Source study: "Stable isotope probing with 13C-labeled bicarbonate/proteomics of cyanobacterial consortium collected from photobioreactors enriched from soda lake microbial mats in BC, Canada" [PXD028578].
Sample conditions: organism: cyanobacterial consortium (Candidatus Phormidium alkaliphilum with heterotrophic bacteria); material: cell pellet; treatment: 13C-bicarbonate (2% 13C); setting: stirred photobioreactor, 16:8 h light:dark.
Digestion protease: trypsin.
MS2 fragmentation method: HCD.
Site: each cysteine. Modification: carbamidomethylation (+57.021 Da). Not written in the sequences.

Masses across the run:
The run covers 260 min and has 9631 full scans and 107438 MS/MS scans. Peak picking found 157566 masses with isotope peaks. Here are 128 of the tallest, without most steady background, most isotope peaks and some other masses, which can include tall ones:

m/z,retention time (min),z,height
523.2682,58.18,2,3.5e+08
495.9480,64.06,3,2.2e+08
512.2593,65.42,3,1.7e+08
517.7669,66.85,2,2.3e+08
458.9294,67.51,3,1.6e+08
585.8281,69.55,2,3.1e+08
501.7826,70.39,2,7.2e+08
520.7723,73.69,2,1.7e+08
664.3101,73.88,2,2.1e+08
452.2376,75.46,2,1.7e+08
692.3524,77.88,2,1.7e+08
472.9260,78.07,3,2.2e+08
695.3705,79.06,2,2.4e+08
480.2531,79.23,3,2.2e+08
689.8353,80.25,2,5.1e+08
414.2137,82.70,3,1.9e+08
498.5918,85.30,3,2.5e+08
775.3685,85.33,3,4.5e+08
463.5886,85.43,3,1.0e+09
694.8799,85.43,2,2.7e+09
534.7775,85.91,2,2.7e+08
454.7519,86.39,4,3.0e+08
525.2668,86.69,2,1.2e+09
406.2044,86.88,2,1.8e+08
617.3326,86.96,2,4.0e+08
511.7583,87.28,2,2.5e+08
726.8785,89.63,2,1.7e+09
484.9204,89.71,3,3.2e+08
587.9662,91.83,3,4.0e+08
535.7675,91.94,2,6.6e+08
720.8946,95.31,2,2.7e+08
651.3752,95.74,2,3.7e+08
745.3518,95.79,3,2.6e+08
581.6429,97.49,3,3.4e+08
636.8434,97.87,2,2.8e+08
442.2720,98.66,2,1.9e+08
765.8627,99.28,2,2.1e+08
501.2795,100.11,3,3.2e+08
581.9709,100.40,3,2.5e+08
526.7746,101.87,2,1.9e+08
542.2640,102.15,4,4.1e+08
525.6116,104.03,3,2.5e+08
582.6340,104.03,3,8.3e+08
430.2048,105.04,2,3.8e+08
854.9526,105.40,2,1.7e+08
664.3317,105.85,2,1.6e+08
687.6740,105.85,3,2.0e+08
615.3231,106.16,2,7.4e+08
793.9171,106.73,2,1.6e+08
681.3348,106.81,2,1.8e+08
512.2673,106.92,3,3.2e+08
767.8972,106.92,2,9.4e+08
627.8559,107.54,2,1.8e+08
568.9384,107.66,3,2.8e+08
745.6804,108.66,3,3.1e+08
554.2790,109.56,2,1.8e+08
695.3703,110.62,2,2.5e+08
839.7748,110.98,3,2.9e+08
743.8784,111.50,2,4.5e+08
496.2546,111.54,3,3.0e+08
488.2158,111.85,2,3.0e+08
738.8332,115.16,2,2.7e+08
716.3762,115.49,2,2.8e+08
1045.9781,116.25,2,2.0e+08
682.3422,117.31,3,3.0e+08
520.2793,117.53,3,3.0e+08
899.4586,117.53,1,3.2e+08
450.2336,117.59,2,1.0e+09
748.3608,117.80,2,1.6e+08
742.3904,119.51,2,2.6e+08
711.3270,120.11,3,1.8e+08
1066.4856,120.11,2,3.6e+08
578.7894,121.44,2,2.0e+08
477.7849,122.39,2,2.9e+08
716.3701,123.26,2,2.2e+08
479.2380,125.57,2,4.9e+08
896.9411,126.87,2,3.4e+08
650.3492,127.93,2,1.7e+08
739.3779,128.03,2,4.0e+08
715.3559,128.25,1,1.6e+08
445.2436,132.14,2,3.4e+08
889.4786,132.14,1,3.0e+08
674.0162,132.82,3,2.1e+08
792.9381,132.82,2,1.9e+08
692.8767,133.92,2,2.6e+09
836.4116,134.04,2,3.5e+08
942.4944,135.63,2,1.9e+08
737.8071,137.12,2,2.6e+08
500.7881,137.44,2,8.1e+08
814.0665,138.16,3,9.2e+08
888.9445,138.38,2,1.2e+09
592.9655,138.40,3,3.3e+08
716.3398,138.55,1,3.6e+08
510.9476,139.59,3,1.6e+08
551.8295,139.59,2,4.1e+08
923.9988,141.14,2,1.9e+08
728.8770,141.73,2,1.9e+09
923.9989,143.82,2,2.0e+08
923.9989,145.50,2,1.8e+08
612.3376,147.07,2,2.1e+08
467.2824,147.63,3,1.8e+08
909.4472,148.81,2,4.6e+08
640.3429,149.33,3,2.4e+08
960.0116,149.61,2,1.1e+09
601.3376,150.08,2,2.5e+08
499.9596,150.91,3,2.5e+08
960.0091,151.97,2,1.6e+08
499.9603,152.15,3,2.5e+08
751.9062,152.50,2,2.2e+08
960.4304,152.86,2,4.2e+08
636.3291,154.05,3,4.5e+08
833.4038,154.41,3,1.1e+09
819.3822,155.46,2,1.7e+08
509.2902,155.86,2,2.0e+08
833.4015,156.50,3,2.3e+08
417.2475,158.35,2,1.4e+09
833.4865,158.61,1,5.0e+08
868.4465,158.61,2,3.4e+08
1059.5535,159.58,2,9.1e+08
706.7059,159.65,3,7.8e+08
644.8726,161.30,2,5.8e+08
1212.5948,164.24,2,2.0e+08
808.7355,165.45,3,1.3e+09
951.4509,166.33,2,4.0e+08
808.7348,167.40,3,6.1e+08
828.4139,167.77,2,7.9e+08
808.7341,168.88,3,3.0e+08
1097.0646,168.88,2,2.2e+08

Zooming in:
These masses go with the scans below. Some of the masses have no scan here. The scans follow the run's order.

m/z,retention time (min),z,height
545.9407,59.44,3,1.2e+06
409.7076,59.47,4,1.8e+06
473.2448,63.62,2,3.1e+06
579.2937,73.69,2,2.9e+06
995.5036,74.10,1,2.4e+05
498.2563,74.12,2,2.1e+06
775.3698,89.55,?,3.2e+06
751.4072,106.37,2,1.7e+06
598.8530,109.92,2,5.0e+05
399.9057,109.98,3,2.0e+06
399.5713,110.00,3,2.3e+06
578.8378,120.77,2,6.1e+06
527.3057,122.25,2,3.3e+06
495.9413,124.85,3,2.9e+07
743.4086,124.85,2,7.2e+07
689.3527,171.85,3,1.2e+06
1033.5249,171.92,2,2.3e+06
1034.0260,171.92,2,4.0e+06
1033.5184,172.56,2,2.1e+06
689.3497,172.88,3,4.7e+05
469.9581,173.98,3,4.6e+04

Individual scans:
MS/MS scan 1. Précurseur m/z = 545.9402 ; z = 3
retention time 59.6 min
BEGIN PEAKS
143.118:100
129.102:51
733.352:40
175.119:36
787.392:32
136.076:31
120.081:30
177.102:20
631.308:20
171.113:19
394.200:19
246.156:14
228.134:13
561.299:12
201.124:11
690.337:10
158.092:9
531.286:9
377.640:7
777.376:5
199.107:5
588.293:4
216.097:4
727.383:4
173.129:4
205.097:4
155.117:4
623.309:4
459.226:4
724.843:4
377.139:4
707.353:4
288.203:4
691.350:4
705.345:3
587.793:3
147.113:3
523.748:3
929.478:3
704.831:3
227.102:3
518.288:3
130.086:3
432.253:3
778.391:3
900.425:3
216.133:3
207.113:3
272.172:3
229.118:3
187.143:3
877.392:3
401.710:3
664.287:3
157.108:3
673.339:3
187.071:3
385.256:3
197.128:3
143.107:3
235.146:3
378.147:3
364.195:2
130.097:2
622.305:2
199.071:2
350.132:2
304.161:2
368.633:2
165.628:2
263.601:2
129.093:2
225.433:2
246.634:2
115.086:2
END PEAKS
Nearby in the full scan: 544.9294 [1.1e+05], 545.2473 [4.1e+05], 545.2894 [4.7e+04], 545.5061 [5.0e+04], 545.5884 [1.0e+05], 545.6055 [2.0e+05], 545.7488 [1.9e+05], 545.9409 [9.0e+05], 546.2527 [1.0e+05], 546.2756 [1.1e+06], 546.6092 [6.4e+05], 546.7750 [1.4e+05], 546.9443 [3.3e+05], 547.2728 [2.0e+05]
Marked peaks: y1 175.119 | y2 288.203 | y4 531.286 | y6(2+) 401.710 | y7(2+) 459.226 | y8(2+) 523.748 | y9(2+) 587.793 | y10(2+) 631.308 | y12(2+) 733.352 | b2 171.113 | b3 228.134 | y1-H2O 157.108 | y1-NH3 158.092 | y7-NH3 900.425 | y10-H2O(2+) 622.305 | y12-NH3(2+) 724.843 | a2 143.118 | int. GF-CO 177.102 | int. GF 205.097 | int. SK 216.133 | Imm-F 120.081 | y9(2+) isotope 588.293
Matches: {"GLGFSKEDRDENIR": "confident, 99%"}

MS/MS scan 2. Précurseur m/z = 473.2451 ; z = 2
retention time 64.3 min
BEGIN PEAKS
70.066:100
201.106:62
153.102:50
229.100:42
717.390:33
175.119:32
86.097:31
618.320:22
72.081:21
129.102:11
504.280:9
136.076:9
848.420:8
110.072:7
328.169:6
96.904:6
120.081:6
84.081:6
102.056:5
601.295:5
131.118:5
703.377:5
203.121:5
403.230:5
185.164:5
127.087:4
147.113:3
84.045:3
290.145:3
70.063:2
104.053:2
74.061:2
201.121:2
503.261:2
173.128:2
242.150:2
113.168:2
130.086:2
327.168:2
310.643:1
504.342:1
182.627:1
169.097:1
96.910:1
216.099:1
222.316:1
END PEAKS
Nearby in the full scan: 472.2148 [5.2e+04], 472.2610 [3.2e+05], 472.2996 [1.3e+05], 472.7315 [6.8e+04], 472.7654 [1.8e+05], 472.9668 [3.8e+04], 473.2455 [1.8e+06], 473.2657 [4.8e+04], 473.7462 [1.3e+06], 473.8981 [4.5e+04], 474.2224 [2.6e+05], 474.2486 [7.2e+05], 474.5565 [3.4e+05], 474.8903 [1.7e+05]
Marked peaks: y1 175.119 | y2 290.145 | y3 403.230 | y4 504.280 | y5 618.320 | y6 717.390 | b2 229.100 | b3 328.169 | y5-NH3 601.295 | a2 201.106 | int. NT 216.099 | Imm-P 70.066 | Imm-V 72.081 | Imm-T 74.061 | Imm-L/I 86.097 | Imm-M 104.053
Matches: {"PMVNTIDR": "confident, 99%"}

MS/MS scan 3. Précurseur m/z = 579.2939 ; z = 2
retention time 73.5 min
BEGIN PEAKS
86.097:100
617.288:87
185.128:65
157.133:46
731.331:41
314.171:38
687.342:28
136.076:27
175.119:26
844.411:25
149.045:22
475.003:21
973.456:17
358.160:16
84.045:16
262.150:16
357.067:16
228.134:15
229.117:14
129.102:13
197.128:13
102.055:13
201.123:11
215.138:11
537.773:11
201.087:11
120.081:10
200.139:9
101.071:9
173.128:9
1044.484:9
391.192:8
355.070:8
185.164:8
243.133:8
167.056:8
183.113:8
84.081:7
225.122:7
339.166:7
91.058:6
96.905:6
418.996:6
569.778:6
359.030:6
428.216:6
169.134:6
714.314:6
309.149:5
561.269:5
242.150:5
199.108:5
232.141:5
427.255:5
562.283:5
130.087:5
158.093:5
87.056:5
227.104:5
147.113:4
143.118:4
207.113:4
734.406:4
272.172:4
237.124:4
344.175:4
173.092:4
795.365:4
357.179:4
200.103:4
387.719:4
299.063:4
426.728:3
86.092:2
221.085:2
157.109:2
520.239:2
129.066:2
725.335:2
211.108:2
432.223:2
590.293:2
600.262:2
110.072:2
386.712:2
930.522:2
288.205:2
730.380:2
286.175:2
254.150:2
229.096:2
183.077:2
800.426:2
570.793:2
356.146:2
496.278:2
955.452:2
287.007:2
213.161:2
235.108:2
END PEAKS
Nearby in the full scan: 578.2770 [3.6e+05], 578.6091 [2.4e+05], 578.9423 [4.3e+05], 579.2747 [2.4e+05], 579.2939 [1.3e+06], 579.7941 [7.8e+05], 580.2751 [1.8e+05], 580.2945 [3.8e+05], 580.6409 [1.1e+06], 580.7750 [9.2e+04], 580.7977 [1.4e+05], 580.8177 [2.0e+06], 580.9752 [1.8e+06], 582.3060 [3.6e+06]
Marked peaks: y1 175.119 | y2 262.150 | y3 391.192 | y4 520.239 | y5 617.288 | y5(2+) 309.149 | y6 731.331 | y7 844.411 | y8 973.456 | y9 1044.484 | b2 185.128 | b3 314.171 | b4 427.255 | y1-H2O 157.109 | y1-NH3 158.093 | y5-NH3 600.262 | y8-H2O 955.452 | a2 157.133 | a3 286.175 | int. AE-CO 173.092 | int. AE-H2O 183.077 | int. PE-CO 199.108 | int. LN-CO 200.139 | int. AE 201.087 | int. EL-CO 215.138 | int. EL-H2O 225.122 | int. PE 227.104 | int. LN 228.134 | int. EL 243.133 | int. ELN-H2O 339.166 | int. PEE 356.146 | int. ELN 357.179 | int. AELN 428.216 | Imm-E-H2O 84.045 | Imm-L/I 86.097 | Imm-N 87.056 | Imm-E 102.055
Matches: {"LAELNPEESR": "confident, 99%"}

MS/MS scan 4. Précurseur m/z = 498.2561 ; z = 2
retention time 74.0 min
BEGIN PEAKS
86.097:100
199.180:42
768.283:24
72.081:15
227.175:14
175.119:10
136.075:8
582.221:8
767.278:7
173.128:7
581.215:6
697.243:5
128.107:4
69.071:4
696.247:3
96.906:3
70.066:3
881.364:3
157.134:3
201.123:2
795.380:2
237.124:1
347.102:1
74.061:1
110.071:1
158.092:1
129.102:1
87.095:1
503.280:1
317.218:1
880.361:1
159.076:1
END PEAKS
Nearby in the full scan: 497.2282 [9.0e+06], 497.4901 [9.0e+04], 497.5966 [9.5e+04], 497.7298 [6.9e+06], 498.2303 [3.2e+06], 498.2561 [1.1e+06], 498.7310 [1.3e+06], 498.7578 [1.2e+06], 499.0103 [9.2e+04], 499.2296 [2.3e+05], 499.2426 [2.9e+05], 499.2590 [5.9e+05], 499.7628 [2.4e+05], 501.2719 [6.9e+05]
Marked peaks: y3 317.218 | y5 503.280 | y7 795.380 | b2 201.123 | y1-H2O 129.102 | a2 173.128 | Imm-V 72.081 | Imm-T 74.061 | Imm-L/I 86.097 | Imm-Y 136.075
Matches: {"VTYEDALGK": "probable, 90%"}
Probably co-isolated: ILADCMDR (2+), giving y1 175.119 | b2 227.175 | y4 581.215 | y5 696.247 | y6 767.278 | y7 880.361

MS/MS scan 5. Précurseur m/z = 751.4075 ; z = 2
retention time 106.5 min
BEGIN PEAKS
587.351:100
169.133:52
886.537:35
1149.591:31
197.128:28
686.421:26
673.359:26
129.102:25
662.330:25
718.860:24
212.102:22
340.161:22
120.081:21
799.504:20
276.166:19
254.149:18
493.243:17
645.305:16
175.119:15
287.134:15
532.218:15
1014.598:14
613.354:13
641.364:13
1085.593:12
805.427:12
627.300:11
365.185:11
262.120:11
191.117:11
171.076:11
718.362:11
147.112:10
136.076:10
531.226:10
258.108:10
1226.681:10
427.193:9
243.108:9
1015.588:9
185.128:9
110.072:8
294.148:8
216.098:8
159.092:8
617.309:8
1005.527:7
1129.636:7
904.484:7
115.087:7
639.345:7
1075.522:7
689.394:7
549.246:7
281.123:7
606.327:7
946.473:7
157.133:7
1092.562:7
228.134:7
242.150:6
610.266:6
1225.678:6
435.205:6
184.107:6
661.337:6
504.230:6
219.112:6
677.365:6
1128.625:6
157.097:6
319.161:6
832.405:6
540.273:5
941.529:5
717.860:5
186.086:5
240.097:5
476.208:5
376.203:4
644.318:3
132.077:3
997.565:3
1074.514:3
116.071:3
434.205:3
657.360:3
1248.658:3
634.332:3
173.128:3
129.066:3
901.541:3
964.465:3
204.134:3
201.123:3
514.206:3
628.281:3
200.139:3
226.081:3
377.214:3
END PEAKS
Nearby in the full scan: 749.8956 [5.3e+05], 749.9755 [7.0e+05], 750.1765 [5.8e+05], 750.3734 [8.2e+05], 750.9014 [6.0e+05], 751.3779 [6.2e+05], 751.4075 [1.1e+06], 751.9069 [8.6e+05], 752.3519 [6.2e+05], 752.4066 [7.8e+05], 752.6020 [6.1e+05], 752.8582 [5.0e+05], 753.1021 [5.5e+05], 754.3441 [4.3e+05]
Marked peaks: y1 147.112 | y2 294.148 | y3 365.185 | y4 493.243 | y5 606.327 | y6 677.365 | y7 805.427 | y8 904.484 | y10 1092.562 | y11 1149.591 | y12 1248.658 | y13(2+) 673.359 | b2 157.097 | b3 254.149 | y11-CH4SO 1085.593 | y13-CH4SO(2+) 641.364 | a2 129.102
Matches: {"GVPVGSTVQAIQAM(ox)K": "confident, 99%"}

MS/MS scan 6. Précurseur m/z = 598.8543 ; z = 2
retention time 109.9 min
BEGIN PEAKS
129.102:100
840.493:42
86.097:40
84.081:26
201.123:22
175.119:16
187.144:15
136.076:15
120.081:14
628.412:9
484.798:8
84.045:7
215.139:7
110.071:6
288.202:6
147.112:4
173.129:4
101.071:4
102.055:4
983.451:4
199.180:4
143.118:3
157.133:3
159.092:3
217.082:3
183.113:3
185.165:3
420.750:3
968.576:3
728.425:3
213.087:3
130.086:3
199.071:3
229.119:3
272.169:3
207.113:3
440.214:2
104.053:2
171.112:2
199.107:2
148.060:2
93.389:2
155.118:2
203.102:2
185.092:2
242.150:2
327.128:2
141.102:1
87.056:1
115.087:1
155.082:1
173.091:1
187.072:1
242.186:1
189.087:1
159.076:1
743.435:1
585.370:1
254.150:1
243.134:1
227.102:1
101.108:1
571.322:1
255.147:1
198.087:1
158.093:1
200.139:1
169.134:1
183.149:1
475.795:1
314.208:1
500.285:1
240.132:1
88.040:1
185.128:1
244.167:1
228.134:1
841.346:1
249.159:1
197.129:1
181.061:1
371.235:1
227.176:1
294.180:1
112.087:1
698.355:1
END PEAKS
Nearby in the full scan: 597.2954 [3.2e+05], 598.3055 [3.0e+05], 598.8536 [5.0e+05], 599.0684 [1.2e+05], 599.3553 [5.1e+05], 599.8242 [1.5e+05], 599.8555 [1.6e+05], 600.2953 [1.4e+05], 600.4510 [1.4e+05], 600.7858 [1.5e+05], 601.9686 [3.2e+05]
Marked peaks: y1 175.119 | y2 288.202 | y5 628.412 | y6 743.435 | y7 840.493 | y7(2+) 420.750 | y8 968.576 | y8(2+) 484.798 | b2 229.119 | y1-NH3 158.093 | y8-H2O(2+) 475.795 | a1 88.040 | a2 201.123 | int. PDN 327.128 | int. PDNI 440.214 | Imm-K-NH3 84.081 | Imm-L/I 86.097 | Imm-N 87.056 | Imm-K 101.108 | Imm-R-NH3 112.087
Matches: {"DIKPDNIILR": "confident, 99%"}

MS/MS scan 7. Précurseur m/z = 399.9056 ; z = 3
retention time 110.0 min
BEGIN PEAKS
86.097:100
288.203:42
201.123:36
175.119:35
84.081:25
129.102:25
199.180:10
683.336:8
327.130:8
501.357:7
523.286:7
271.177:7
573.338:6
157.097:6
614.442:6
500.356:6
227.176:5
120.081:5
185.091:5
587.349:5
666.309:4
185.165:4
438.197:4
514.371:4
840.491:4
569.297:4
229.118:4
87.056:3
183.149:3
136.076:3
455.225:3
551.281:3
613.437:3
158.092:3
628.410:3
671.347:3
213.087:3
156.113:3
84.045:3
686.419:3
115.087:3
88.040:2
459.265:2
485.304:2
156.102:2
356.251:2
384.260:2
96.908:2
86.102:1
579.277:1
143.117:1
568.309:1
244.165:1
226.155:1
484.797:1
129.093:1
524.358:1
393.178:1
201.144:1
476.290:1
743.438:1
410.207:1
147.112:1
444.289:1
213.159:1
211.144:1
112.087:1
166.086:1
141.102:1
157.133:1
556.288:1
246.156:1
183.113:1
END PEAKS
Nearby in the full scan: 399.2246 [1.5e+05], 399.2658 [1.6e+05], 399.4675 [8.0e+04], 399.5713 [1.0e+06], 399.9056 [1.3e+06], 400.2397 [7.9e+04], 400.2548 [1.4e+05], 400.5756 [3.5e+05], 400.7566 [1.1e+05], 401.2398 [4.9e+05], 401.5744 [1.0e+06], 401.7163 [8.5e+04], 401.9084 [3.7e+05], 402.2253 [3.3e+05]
Marked peaks: y1 175.119 | y2 288.203 | y3(2+) 201.144 | y4 514.371 | y5 628.410 | y6 743.438 | y7 840.491 | y8(2+) 484.797 | b2 229.118 | b5 569.297 | b6 683.336 | y1-NH3 158.092 | y2-NH3 271.177 | y3-NH3 384.260 | b5-H2O 551.281 | b6-NH3 666.309 | a1 88.040 | a2 201.123 | int. PD-CO 185.091 | int. II-CO 199.180 | int. PD 213.087 | int. KP 226.155 | int. II 227.176 | int. PDN 327.130 | int. KPDN 455.225 | Imm-K-NH3 84.081 | Imm-L/I 86.097 | Imm-N 87.056 | Imm-R-NH3 112.087 | y8(2+) isotope 485.304
Matches: {"DIKPDNIILR isolated at M+1": "confident, 99%"}

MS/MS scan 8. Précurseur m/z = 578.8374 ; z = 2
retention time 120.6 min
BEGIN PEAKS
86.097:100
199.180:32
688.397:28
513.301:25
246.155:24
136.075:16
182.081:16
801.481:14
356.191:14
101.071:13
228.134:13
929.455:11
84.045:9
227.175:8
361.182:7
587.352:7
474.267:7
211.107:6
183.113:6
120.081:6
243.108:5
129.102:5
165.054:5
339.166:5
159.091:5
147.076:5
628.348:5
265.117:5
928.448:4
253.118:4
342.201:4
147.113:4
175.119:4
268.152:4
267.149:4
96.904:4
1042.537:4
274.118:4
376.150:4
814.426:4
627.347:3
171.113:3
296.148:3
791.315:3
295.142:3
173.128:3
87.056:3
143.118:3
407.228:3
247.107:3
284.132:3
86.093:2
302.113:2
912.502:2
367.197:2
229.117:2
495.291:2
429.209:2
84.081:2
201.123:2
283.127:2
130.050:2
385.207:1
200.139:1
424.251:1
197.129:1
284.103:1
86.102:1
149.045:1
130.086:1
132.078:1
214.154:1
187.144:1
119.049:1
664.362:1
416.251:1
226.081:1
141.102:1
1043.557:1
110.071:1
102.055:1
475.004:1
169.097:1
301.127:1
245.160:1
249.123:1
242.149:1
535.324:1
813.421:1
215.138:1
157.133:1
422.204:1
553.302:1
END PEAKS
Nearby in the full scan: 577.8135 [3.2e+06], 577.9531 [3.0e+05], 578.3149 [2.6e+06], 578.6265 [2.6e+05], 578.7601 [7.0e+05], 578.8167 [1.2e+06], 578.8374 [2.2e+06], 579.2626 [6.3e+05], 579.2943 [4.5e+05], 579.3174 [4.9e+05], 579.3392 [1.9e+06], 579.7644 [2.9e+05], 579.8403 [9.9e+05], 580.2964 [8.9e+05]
Marked peaks: y1 175.119 | y2 246.155 | y3 361.182 | y4 474.267 | y5 587.352 | y6 688.397 | y7 801.481 | b2 228.134 | b3 356.191 | b2-NH3 211.107 | b3-NH3 339.166 | b5-NH3 553.302 | a2 200.139 | int. LT-CO 187.144 | int. LT-H2O 197.129 | int. LI-CO 199.180 | int. ID-CO 201.123 | int. QL-CO 214.154 | int. LT 215.138 | int. LI 227.175 | int. ID 229.117 | int. QL 242.149 | int. NQ 243.108 | int. LID 342.201 | Imm-Q-NH3 84.045 | Imm-L/I 86.097 | Imm-N 87.056 | Imm-Q 101.071
Matches: {"LNQLTLIDAR": "confident, 99%"}

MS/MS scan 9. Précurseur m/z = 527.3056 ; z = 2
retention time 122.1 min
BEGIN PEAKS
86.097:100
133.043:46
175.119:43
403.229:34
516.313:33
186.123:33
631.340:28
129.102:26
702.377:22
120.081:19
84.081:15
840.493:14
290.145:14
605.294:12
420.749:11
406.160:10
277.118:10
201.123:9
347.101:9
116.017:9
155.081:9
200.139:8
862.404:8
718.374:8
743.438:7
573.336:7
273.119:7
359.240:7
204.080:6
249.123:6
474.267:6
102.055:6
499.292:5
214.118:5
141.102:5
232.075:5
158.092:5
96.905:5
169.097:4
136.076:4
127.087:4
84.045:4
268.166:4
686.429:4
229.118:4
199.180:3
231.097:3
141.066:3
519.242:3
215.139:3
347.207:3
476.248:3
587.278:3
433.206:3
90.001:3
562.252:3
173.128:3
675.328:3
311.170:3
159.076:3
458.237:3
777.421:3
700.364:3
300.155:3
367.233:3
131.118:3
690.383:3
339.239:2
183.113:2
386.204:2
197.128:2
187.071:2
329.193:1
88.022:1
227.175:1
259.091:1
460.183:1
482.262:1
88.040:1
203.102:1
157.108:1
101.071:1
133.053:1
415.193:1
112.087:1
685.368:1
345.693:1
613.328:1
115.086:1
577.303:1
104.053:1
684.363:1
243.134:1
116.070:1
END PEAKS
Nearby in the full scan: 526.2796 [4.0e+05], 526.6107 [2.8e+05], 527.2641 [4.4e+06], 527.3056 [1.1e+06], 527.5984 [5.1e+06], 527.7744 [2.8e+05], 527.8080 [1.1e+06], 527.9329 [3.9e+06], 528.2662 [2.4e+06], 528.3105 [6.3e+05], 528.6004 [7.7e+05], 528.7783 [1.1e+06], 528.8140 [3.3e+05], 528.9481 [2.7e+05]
Marked peaks: y1 175.119 | y3 359.240 | y4 474.267 | y5 573.336 | y7 743.438 | y8 840.493 | y8(2+) 420.749 | b2 214.118 | b3 311.170 | y1-H2O 157.108 | y1-NH3 158.092 | a2 186.123 | int. PGL 268.166 | int. DIA 300.155 | int. VPGL 367.233 | int. PGLVD 482.262 | Imm-L/I 86.097 | Imm-D 88.040 | Imm-R-NH3 112.087
Matches: {"NVPGLVDIAR": "confident, 99%"}

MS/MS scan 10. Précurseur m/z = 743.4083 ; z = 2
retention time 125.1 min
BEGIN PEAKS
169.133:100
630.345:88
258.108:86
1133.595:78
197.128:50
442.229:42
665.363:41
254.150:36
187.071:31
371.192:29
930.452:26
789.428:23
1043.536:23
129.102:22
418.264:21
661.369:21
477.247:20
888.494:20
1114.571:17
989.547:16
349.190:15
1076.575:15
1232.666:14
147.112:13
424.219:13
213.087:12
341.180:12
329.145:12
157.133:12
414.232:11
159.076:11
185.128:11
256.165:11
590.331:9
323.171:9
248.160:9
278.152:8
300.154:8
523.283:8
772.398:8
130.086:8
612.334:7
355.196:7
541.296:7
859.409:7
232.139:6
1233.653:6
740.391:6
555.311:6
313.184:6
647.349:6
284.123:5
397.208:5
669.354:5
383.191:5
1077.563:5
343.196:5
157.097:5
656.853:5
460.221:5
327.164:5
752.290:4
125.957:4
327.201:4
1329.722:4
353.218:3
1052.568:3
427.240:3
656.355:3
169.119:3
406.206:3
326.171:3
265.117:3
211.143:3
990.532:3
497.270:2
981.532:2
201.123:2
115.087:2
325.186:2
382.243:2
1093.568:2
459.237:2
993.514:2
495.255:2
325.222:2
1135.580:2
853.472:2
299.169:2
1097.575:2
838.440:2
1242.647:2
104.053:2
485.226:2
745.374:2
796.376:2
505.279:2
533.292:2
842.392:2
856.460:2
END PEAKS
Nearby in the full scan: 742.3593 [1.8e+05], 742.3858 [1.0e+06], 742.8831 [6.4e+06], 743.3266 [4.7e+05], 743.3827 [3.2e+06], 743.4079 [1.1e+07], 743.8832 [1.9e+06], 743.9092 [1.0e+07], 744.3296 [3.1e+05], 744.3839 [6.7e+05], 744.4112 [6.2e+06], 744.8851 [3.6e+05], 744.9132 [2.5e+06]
Relative to scan 5, this peptide measures about 16.00 Da lighter. Shared peaks include that scan's b2, b3 and y1. Moved by the same mass: scan 5's y2 to 278.152, y3 to 349.190, y4 to 477.247, y5 to 590.331, y6 to 661.369.
Marked peaks: y1 147.112 | y2 278.152 | y3 349.190 | y4 477.247 | y5 590.331 | y6 661.369 | y7 789.428 | y8 888.494 | y9 989.547 | y10 1076.575 | y11 1133.595 | y12 1232.666 | y13 1329.722 | y13(2+) 665.363 | b2 157.097 | b3 254.150 | b4 353.218 | b6 497.270 | y1-NH3 130.086 | y4-H2O 459.237 | y4-NH3 460.221 | y7-NH3 772.398 | y13-H2O(2+) 656.355 | y13-NH3(2+) 656.853 | a2 129.102 | a4 325.222 | int. VQA 299.169 | int. QAI 313.184 | int. PVGS 341.180 | int. PVGST 442.229 | int. PVGSTV 541.296 | Imm-M 104.053
Matches: {"GVPVGSTVQAIQAMK": "confident, 99%"}

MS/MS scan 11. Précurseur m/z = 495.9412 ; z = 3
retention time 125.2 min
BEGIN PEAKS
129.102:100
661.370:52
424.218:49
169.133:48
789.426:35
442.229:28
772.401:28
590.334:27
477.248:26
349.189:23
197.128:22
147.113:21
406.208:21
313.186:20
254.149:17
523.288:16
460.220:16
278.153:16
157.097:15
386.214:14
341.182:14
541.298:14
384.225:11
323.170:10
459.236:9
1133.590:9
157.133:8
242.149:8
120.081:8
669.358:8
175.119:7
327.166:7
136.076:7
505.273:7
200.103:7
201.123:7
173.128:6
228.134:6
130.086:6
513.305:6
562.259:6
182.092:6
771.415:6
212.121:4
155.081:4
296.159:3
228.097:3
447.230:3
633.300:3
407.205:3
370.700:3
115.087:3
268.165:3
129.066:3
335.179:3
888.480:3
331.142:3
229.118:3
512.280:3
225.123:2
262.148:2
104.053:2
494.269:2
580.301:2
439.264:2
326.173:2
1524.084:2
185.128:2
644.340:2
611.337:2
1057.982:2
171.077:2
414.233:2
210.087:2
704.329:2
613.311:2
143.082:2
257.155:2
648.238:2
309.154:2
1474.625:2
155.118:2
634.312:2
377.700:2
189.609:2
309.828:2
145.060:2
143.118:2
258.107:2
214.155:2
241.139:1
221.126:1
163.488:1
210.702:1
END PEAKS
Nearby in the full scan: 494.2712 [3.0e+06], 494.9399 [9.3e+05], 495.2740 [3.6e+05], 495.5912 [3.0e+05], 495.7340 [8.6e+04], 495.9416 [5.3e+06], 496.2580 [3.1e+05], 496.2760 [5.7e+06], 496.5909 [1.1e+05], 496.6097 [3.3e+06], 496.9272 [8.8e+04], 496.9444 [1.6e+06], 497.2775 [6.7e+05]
Same neutral mass as scan 10, in a different charge state and at about the same time. Shared peaks include scan 10's y1, y2, y3, y4, y5, y6, y7 and y11.
Marked peaks: y1 147.113 | y2 278.153 | y3 349.189 | y4 477.248 | y5 590.334 | y6 661.370 | y7 789.426 | y11 1133.590 | b2 157.097 | b3 254.149 | y1-NH3 130.086 | y4-H2O 459.236 | y4-NH3 460.220 | y6-NH3 644.340 | y7-NH3 772.401 | a2 129.102 | int. GS 145.060 | int. AI-CO 157.133 | int. VP-CO 169.133 | int. TV-CO 173.128 | int. AI 185.128 | int. VP 197.128 | int. QA 200.103 | int. TV 201.123 | int. IQ-CO 214.155 | int. VQ 228.134 | int. IQ 242.149 | int. QAI 313.186 | int. QAM 331.142 | int. PVGS 341.182 | int. AIQA 384.225 | int. PVGST 442.229 | int. PVGSTV 541.298 | Imm-M 104.053
Matches: {"GVPVGSTVQAIQAMK": "confident, 99%"}

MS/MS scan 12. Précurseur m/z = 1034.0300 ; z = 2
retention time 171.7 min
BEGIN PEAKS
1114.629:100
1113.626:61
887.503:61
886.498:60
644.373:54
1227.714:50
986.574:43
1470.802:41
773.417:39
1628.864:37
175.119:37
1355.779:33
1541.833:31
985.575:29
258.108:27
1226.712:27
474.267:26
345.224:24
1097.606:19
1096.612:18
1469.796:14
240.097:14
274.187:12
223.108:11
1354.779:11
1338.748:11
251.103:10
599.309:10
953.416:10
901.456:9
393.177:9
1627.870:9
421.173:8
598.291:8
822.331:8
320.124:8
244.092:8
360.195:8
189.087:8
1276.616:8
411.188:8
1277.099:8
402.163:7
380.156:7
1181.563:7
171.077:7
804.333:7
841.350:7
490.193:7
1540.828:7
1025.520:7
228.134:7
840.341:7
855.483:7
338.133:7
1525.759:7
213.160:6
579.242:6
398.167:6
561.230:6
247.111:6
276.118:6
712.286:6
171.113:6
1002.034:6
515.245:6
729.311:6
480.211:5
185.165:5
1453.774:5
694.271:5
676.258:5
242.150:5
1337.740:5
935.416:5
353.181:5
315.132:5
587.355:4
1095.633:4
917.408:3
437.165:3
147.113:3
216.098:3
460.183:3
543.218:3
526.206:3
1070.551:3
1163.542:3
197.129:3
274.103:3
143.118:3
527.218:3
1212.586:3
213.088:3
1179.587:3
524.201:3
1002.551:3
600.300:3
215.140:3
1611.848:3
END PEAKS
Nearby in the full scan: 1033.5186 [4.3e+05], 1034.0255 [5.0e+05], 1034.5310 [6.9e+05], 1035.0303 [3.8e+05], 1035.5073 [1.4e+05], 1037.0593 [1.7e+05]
Marked peaks: y1 175.119 | y2 274.187 | y3 345.224 | y4 474.267 | y5 587.355 | y6 644.373 | y7 773.417 | y8 886.498 | y9 985.575 | y10 1113.626 | y11 1226.712 | y12 1354.779 | y13 1469.796 | y14 1540.828 | y15 1627.870 | b2 189.087 | b3 276.118 | b7 712.286 | b8 840.341 | b9 953.416 | y10-NH3 1096.612 | y12-NH3 1337.740 | b2-H2O 171.077 | b3-H2O 258.108 | b4-H2O 421.173 | b6-H2O 579.242 | b7-H2O 694.271 | b8-H2O 822.331 | b9-H2O 935.416 | b12-NH3 1276.616 | int. GL-CO 143.118 | int. GL 171.113 | int. VL-CO 185.165 | int. VL 213.160 | int. DQ-CO 216.098 | int. SY-CO 223.108 | int. QV 228.134 | int. QI 242.150 | int. DQ 244.092 | int. SY 251.103 | int. SAD 274.103 | int. ADQ 315.132 | int. SSY-H2O 320.124 | int. SSY 338.133 | int. SADQ 402.163 | int. YSAD 437.165 | b8 isotope 841.350 | y8 isotope 887.503 | y9 isotope 986.574 | y10-NH3 isotope 1097.606 | y10 isotope 1114.629 | y11 isotope 1227.714 | y12-NH3 isotope 1338.748 | y12 isotope 1355.779 | y13 isotope 1470.802 | y14 isotope 1541.833 | y15 isotope 1628.864
Matches: {"TSSYSADQIQVLEGLEAVR isolated at M+1": "confident, 99%"}

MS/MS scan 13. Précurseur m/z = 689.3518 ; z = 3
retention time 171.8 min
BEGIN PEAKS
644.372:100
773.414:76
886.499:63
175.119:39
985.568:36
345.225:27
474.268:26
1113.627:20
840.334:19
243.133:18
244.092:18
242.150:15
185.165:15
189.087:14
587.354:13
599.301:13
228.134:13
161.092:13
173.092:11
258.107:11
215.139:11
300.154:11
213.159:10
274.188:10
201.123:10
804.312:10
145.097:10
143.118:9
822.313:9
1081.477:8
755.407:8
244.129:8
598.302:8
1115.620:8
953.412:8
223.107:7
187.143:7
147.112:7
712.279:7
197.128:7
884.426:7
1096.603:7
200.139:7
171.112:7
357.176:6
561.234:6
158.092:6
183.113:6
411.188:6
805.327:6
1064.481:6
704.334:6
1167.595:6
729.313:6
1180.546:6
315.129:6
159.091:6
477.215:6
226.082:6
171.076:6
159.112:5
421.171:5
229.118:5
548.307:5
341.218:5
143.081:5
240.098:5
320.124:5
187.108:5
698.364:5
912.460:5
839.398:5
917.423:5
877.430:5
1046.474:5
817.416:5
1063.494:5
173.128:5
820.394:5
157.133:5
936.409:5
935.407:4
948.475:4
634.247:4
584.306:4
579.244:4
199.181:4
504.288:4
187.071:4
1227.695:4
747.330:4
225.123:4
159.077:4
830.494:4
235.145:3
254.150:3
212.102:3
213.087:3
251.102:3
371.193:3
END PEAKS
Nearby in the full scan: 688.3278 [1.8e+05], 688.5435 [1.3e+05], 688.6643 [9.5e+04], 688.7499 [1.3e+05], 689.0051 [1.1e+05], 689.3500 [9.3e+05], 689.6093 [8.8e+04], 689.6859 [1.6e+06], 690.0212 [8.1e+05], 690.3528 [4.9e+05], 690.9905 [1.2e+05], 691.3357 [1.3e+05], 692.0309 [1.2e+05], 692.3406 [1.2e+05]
Marked peaks: y1 175.119 | y2 274.188 | y3 345.225 | y4 474.268 | y5 587.354 | y6 644.372 | y7 773.414 | y8 886.499 | y9 985.568 | y10 1113.627 | b2 189.087 | b7 712.279 | b8 840.334 | b9 953.412 | b10 1081.477 | b11 1180.546 | y1-NH3 158.092 | y7-H2O 755.407 | y10-NH3 1096.603 | y10-H2O(2+) 548.307 | b2-H2O 171.076 | b3-H2O 258.107 | b4-H2O 421.171 | b6-H2O 579.244 | b9-H2O 935.407 | a2 161.092 | int. GL-CO 143.118 | int. SA 159.077 | int. GL 171.112 | int. VL-CO 185.165 | int. AD 187.071 | int. QV-CO 200.139 | int. VL 213.159 | int. LE-CO 215.139 | int. SY-CO 223.107 | int. LE-H2O 225.123 | int. QV 228.134 | int. QI 242.150 | int. LE 243.133 | int. DQ 244.092 | int. SY 251.102 | int. LEG 300.154 | int. ADQ 315.129 | int. IQV 341.218 | int. DQI 357.176 | int. GLEA 371.193 | b9-H2O isotope 936.409
Matches: {"TSSYSADQIQVLEGLEAVR": "confident, 99%"}

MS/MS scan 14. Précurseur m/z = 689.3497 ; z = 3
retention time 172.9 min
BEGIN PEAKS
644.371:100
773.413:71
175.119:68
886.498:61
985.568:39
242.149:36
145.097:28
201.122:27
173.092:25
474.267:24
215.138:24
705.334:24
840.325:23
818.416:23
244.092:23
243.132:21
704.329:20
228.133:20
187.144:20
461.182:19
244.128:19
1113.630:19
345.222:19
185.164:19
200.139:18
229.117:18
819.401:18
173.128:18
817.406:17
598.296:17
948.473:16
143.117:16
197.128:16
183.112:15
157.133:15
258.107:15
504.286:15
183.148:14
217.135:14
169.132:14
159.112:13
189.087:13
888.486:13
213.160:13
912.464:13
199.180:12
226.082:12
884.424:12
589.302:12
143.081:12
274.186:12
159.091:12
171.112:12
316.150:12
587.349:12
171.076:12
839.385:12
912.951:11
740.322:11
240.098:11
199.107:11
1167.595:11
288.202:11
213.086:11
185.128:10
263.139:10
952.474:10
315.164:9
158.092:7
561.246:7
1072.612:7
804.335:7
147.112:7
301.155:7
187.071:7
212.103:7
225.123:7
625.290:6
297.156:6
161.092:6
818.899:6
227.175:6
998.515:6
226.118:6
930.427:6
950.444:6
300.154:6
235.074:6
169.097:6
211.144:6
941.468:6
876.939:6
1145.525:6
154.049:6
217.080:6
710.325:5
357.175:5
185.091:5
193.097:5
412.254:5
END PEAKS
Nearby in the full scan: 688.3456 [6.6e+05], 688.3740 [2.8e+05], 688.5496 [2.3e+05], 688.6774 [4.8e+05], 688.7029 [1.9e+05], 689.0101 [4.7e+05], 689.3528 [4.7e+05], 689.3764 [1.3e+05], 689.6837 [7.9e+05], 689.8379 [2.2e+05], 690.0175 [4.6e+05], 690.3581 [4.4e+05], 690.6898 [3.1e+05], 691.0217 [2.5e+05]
The same precursor as scan 13. The peaks in common include that scan's y3, y4, y5, y6, y7, y8, y9 and y10.
Marked peaks: y1 175.119 | y2 274.186 | y3 345.222 | y4 474.267 | y5 587.349 | y6 644.371 | y7 773.413 | y8 886.498 | y9 985.568 | y10 1113.630 | b2 189.087 | y1-NH3 158.092 | b2-H2O 171.076 | b3-H2O 258.107 | a2 161.092 | int. LEG 300.154 | int. DQI 357.175
Matches: {"TSSYSADQIQVLEGLEAVR": "confident, 99%"}

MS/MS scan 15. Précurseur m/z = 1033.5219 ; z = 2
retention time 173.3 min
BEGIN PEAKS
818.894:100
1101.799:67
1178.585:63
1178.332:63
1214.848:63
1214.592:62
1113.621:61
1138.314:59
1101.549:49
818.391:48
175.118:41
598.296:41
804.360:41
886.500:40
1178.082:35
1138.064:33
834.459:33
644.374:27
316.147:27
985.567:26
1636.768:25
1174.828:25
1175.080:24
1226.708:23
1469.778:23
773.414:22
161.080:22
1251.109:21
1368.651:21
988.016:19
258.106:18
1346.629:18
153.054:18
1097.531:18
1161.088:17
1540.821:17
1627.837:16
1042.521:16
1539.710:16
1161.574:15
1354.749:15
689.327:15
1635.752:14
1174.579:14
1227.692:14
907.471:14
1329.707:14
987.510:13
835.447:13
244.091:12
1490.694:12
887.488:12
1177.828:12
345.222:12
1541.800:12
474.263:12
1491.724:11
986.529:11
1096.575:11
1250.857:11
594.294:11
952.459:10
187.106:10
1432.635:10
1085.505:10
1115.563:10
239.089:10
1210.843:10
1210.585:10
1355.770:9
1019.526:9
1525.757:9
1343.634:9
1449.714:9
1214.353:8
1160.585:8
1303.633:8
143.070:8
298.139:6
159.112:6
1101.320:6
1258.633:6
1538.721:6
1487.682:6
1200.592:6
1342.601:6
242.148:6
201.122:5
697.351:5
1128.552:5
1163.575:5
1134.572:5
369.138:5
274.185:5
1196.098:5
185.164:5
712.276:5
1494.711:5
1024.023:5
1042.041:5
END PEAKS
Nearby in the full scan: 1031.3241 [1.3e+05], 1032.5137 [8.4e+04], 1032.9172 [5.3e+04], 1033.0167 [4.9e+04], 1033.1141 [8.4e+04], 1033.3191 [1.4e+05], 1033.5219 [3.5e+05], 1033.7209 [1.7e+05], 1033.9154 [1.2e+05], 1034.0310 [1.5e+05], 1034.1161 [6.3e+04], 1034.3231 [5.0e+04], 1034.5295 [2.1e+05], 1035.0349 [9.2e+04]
The same neutral mass as scan 14, in a different charge state and at about the same time. Shared peaks include that scan's y2, y3, y4, y6, y7, y8, y9 and y10.
Marked peaks: y1 175.118 | y2 274.185 | y3 345.222 | y4 474.263 | y6 644.374 | y7 773.414 | y8 886.500 | y9 985.567 | y10 1113.621 | y11 1226.708 | y12 1354.749 | y13 1469.778 | y14 1540.821 | y15 1627.837 | b7 712.276 | b3-H2O 258.106
Matches: {"TSSYSADQIQVLEGLEAVR": "confident, 99%"}

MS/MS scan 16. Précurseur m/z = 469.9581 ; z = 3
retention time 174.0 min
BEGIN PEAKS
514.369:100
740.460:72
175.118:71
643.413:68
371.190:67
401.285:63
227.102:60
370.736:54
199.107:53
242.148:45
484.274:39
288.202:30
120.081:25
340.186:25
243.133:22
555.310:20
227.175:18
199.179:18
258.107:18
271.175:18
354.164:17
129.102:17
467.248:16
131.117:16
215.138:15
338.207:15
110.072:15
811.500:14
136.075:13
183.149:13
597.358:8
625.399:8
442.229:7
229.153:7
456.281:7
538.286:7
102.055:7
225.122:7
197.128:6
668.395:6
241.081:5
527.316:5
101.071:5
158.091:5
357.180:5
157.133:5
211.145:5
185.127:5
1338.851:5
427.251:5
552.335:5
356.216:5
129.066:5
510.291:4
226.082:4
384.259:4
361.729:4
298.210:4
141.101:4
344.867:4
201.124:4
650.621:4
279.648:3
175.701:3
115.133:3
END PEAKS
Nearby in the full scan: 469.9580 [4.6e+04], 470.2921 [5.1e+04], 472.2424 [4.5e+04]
Marked peaks: y1 175.118 | y2 288.202 | y3 401.285 | y4 514.369 | y5 643.413 | y6 740.460 | y6(2+) 370.736 | y7 811.500 | b2 242.148 | b3 371.190 | b4 484.274 | b5 597.358 | b6 668.395 | y1-NH3 158.091 | y2-NH3 271.175 | y3-NH3 384.259 | y5-H2O 625.399 | y6-H2O(2+) 361.729 | b2-NH3 225.122 | b3-NH3 354.164 | b4-NH3 467.248 | a4 456.281 | int. LA-CO 157.133 | int. LA 185.127 | int. PE-CO 199.107 | int. IL-CO 199.179 | int. EI-CO 215.138 | int. PE 227.102 | int. IL 227.175 | int. EI 243.133 | int. QE 258.107 | int. ILA 298.210 | int. EIL-H2O 338.207 | int. PEI 340.186 | int. EIL 356.216 | int. EILA 427.251 | Imm-Q 101.071 | Imm-E 102.055
Matches: {"LQEILAPEIIIR": "confident, 99%"}

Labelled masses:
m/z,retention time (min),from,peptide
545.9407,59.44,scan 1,GLGFSKEDRDENIR
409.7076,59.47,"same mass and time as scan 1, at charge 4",GLGFSKEDRDENIR
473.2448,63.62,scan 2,PMVNTIDR
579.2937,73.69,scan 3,LAELNPEESR
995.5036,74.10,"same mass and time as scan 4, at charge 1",VTYEDALGK
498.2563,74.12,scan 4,VTYEDALGK
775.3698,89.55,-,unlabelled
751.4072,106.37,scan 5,GVPVGSTVQAIQAM(ox)K
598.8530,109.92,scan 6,DIKPDNIILR
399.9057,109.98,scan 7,DIKPDNIILR isolated at M+1
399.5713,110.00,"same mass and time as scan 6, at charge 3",DIKPDNIILR
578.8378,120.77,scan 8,LNQLTLIDAR
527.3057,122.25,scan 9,NVPGLVDIAR
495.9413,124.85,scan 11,GVPVGSTVQAIQAMK
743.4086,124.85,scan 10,GVPVGSTVQAIQAMK
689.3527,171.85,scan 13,TSSYSADQIQVLEGLEAVR
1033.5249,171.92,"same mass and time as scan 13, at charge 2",TSSYSADQIQVLEGLEAVR
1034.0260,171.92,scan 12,TSSYSADQIQVLEGLEAVR isolated at M+1
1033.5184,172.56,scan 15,TSSYSADQIQVLEGLEAVR
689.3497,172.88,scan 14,TSSYSADQIQVLEGLEAVR
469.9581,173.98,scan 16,LQEILAPEIIIR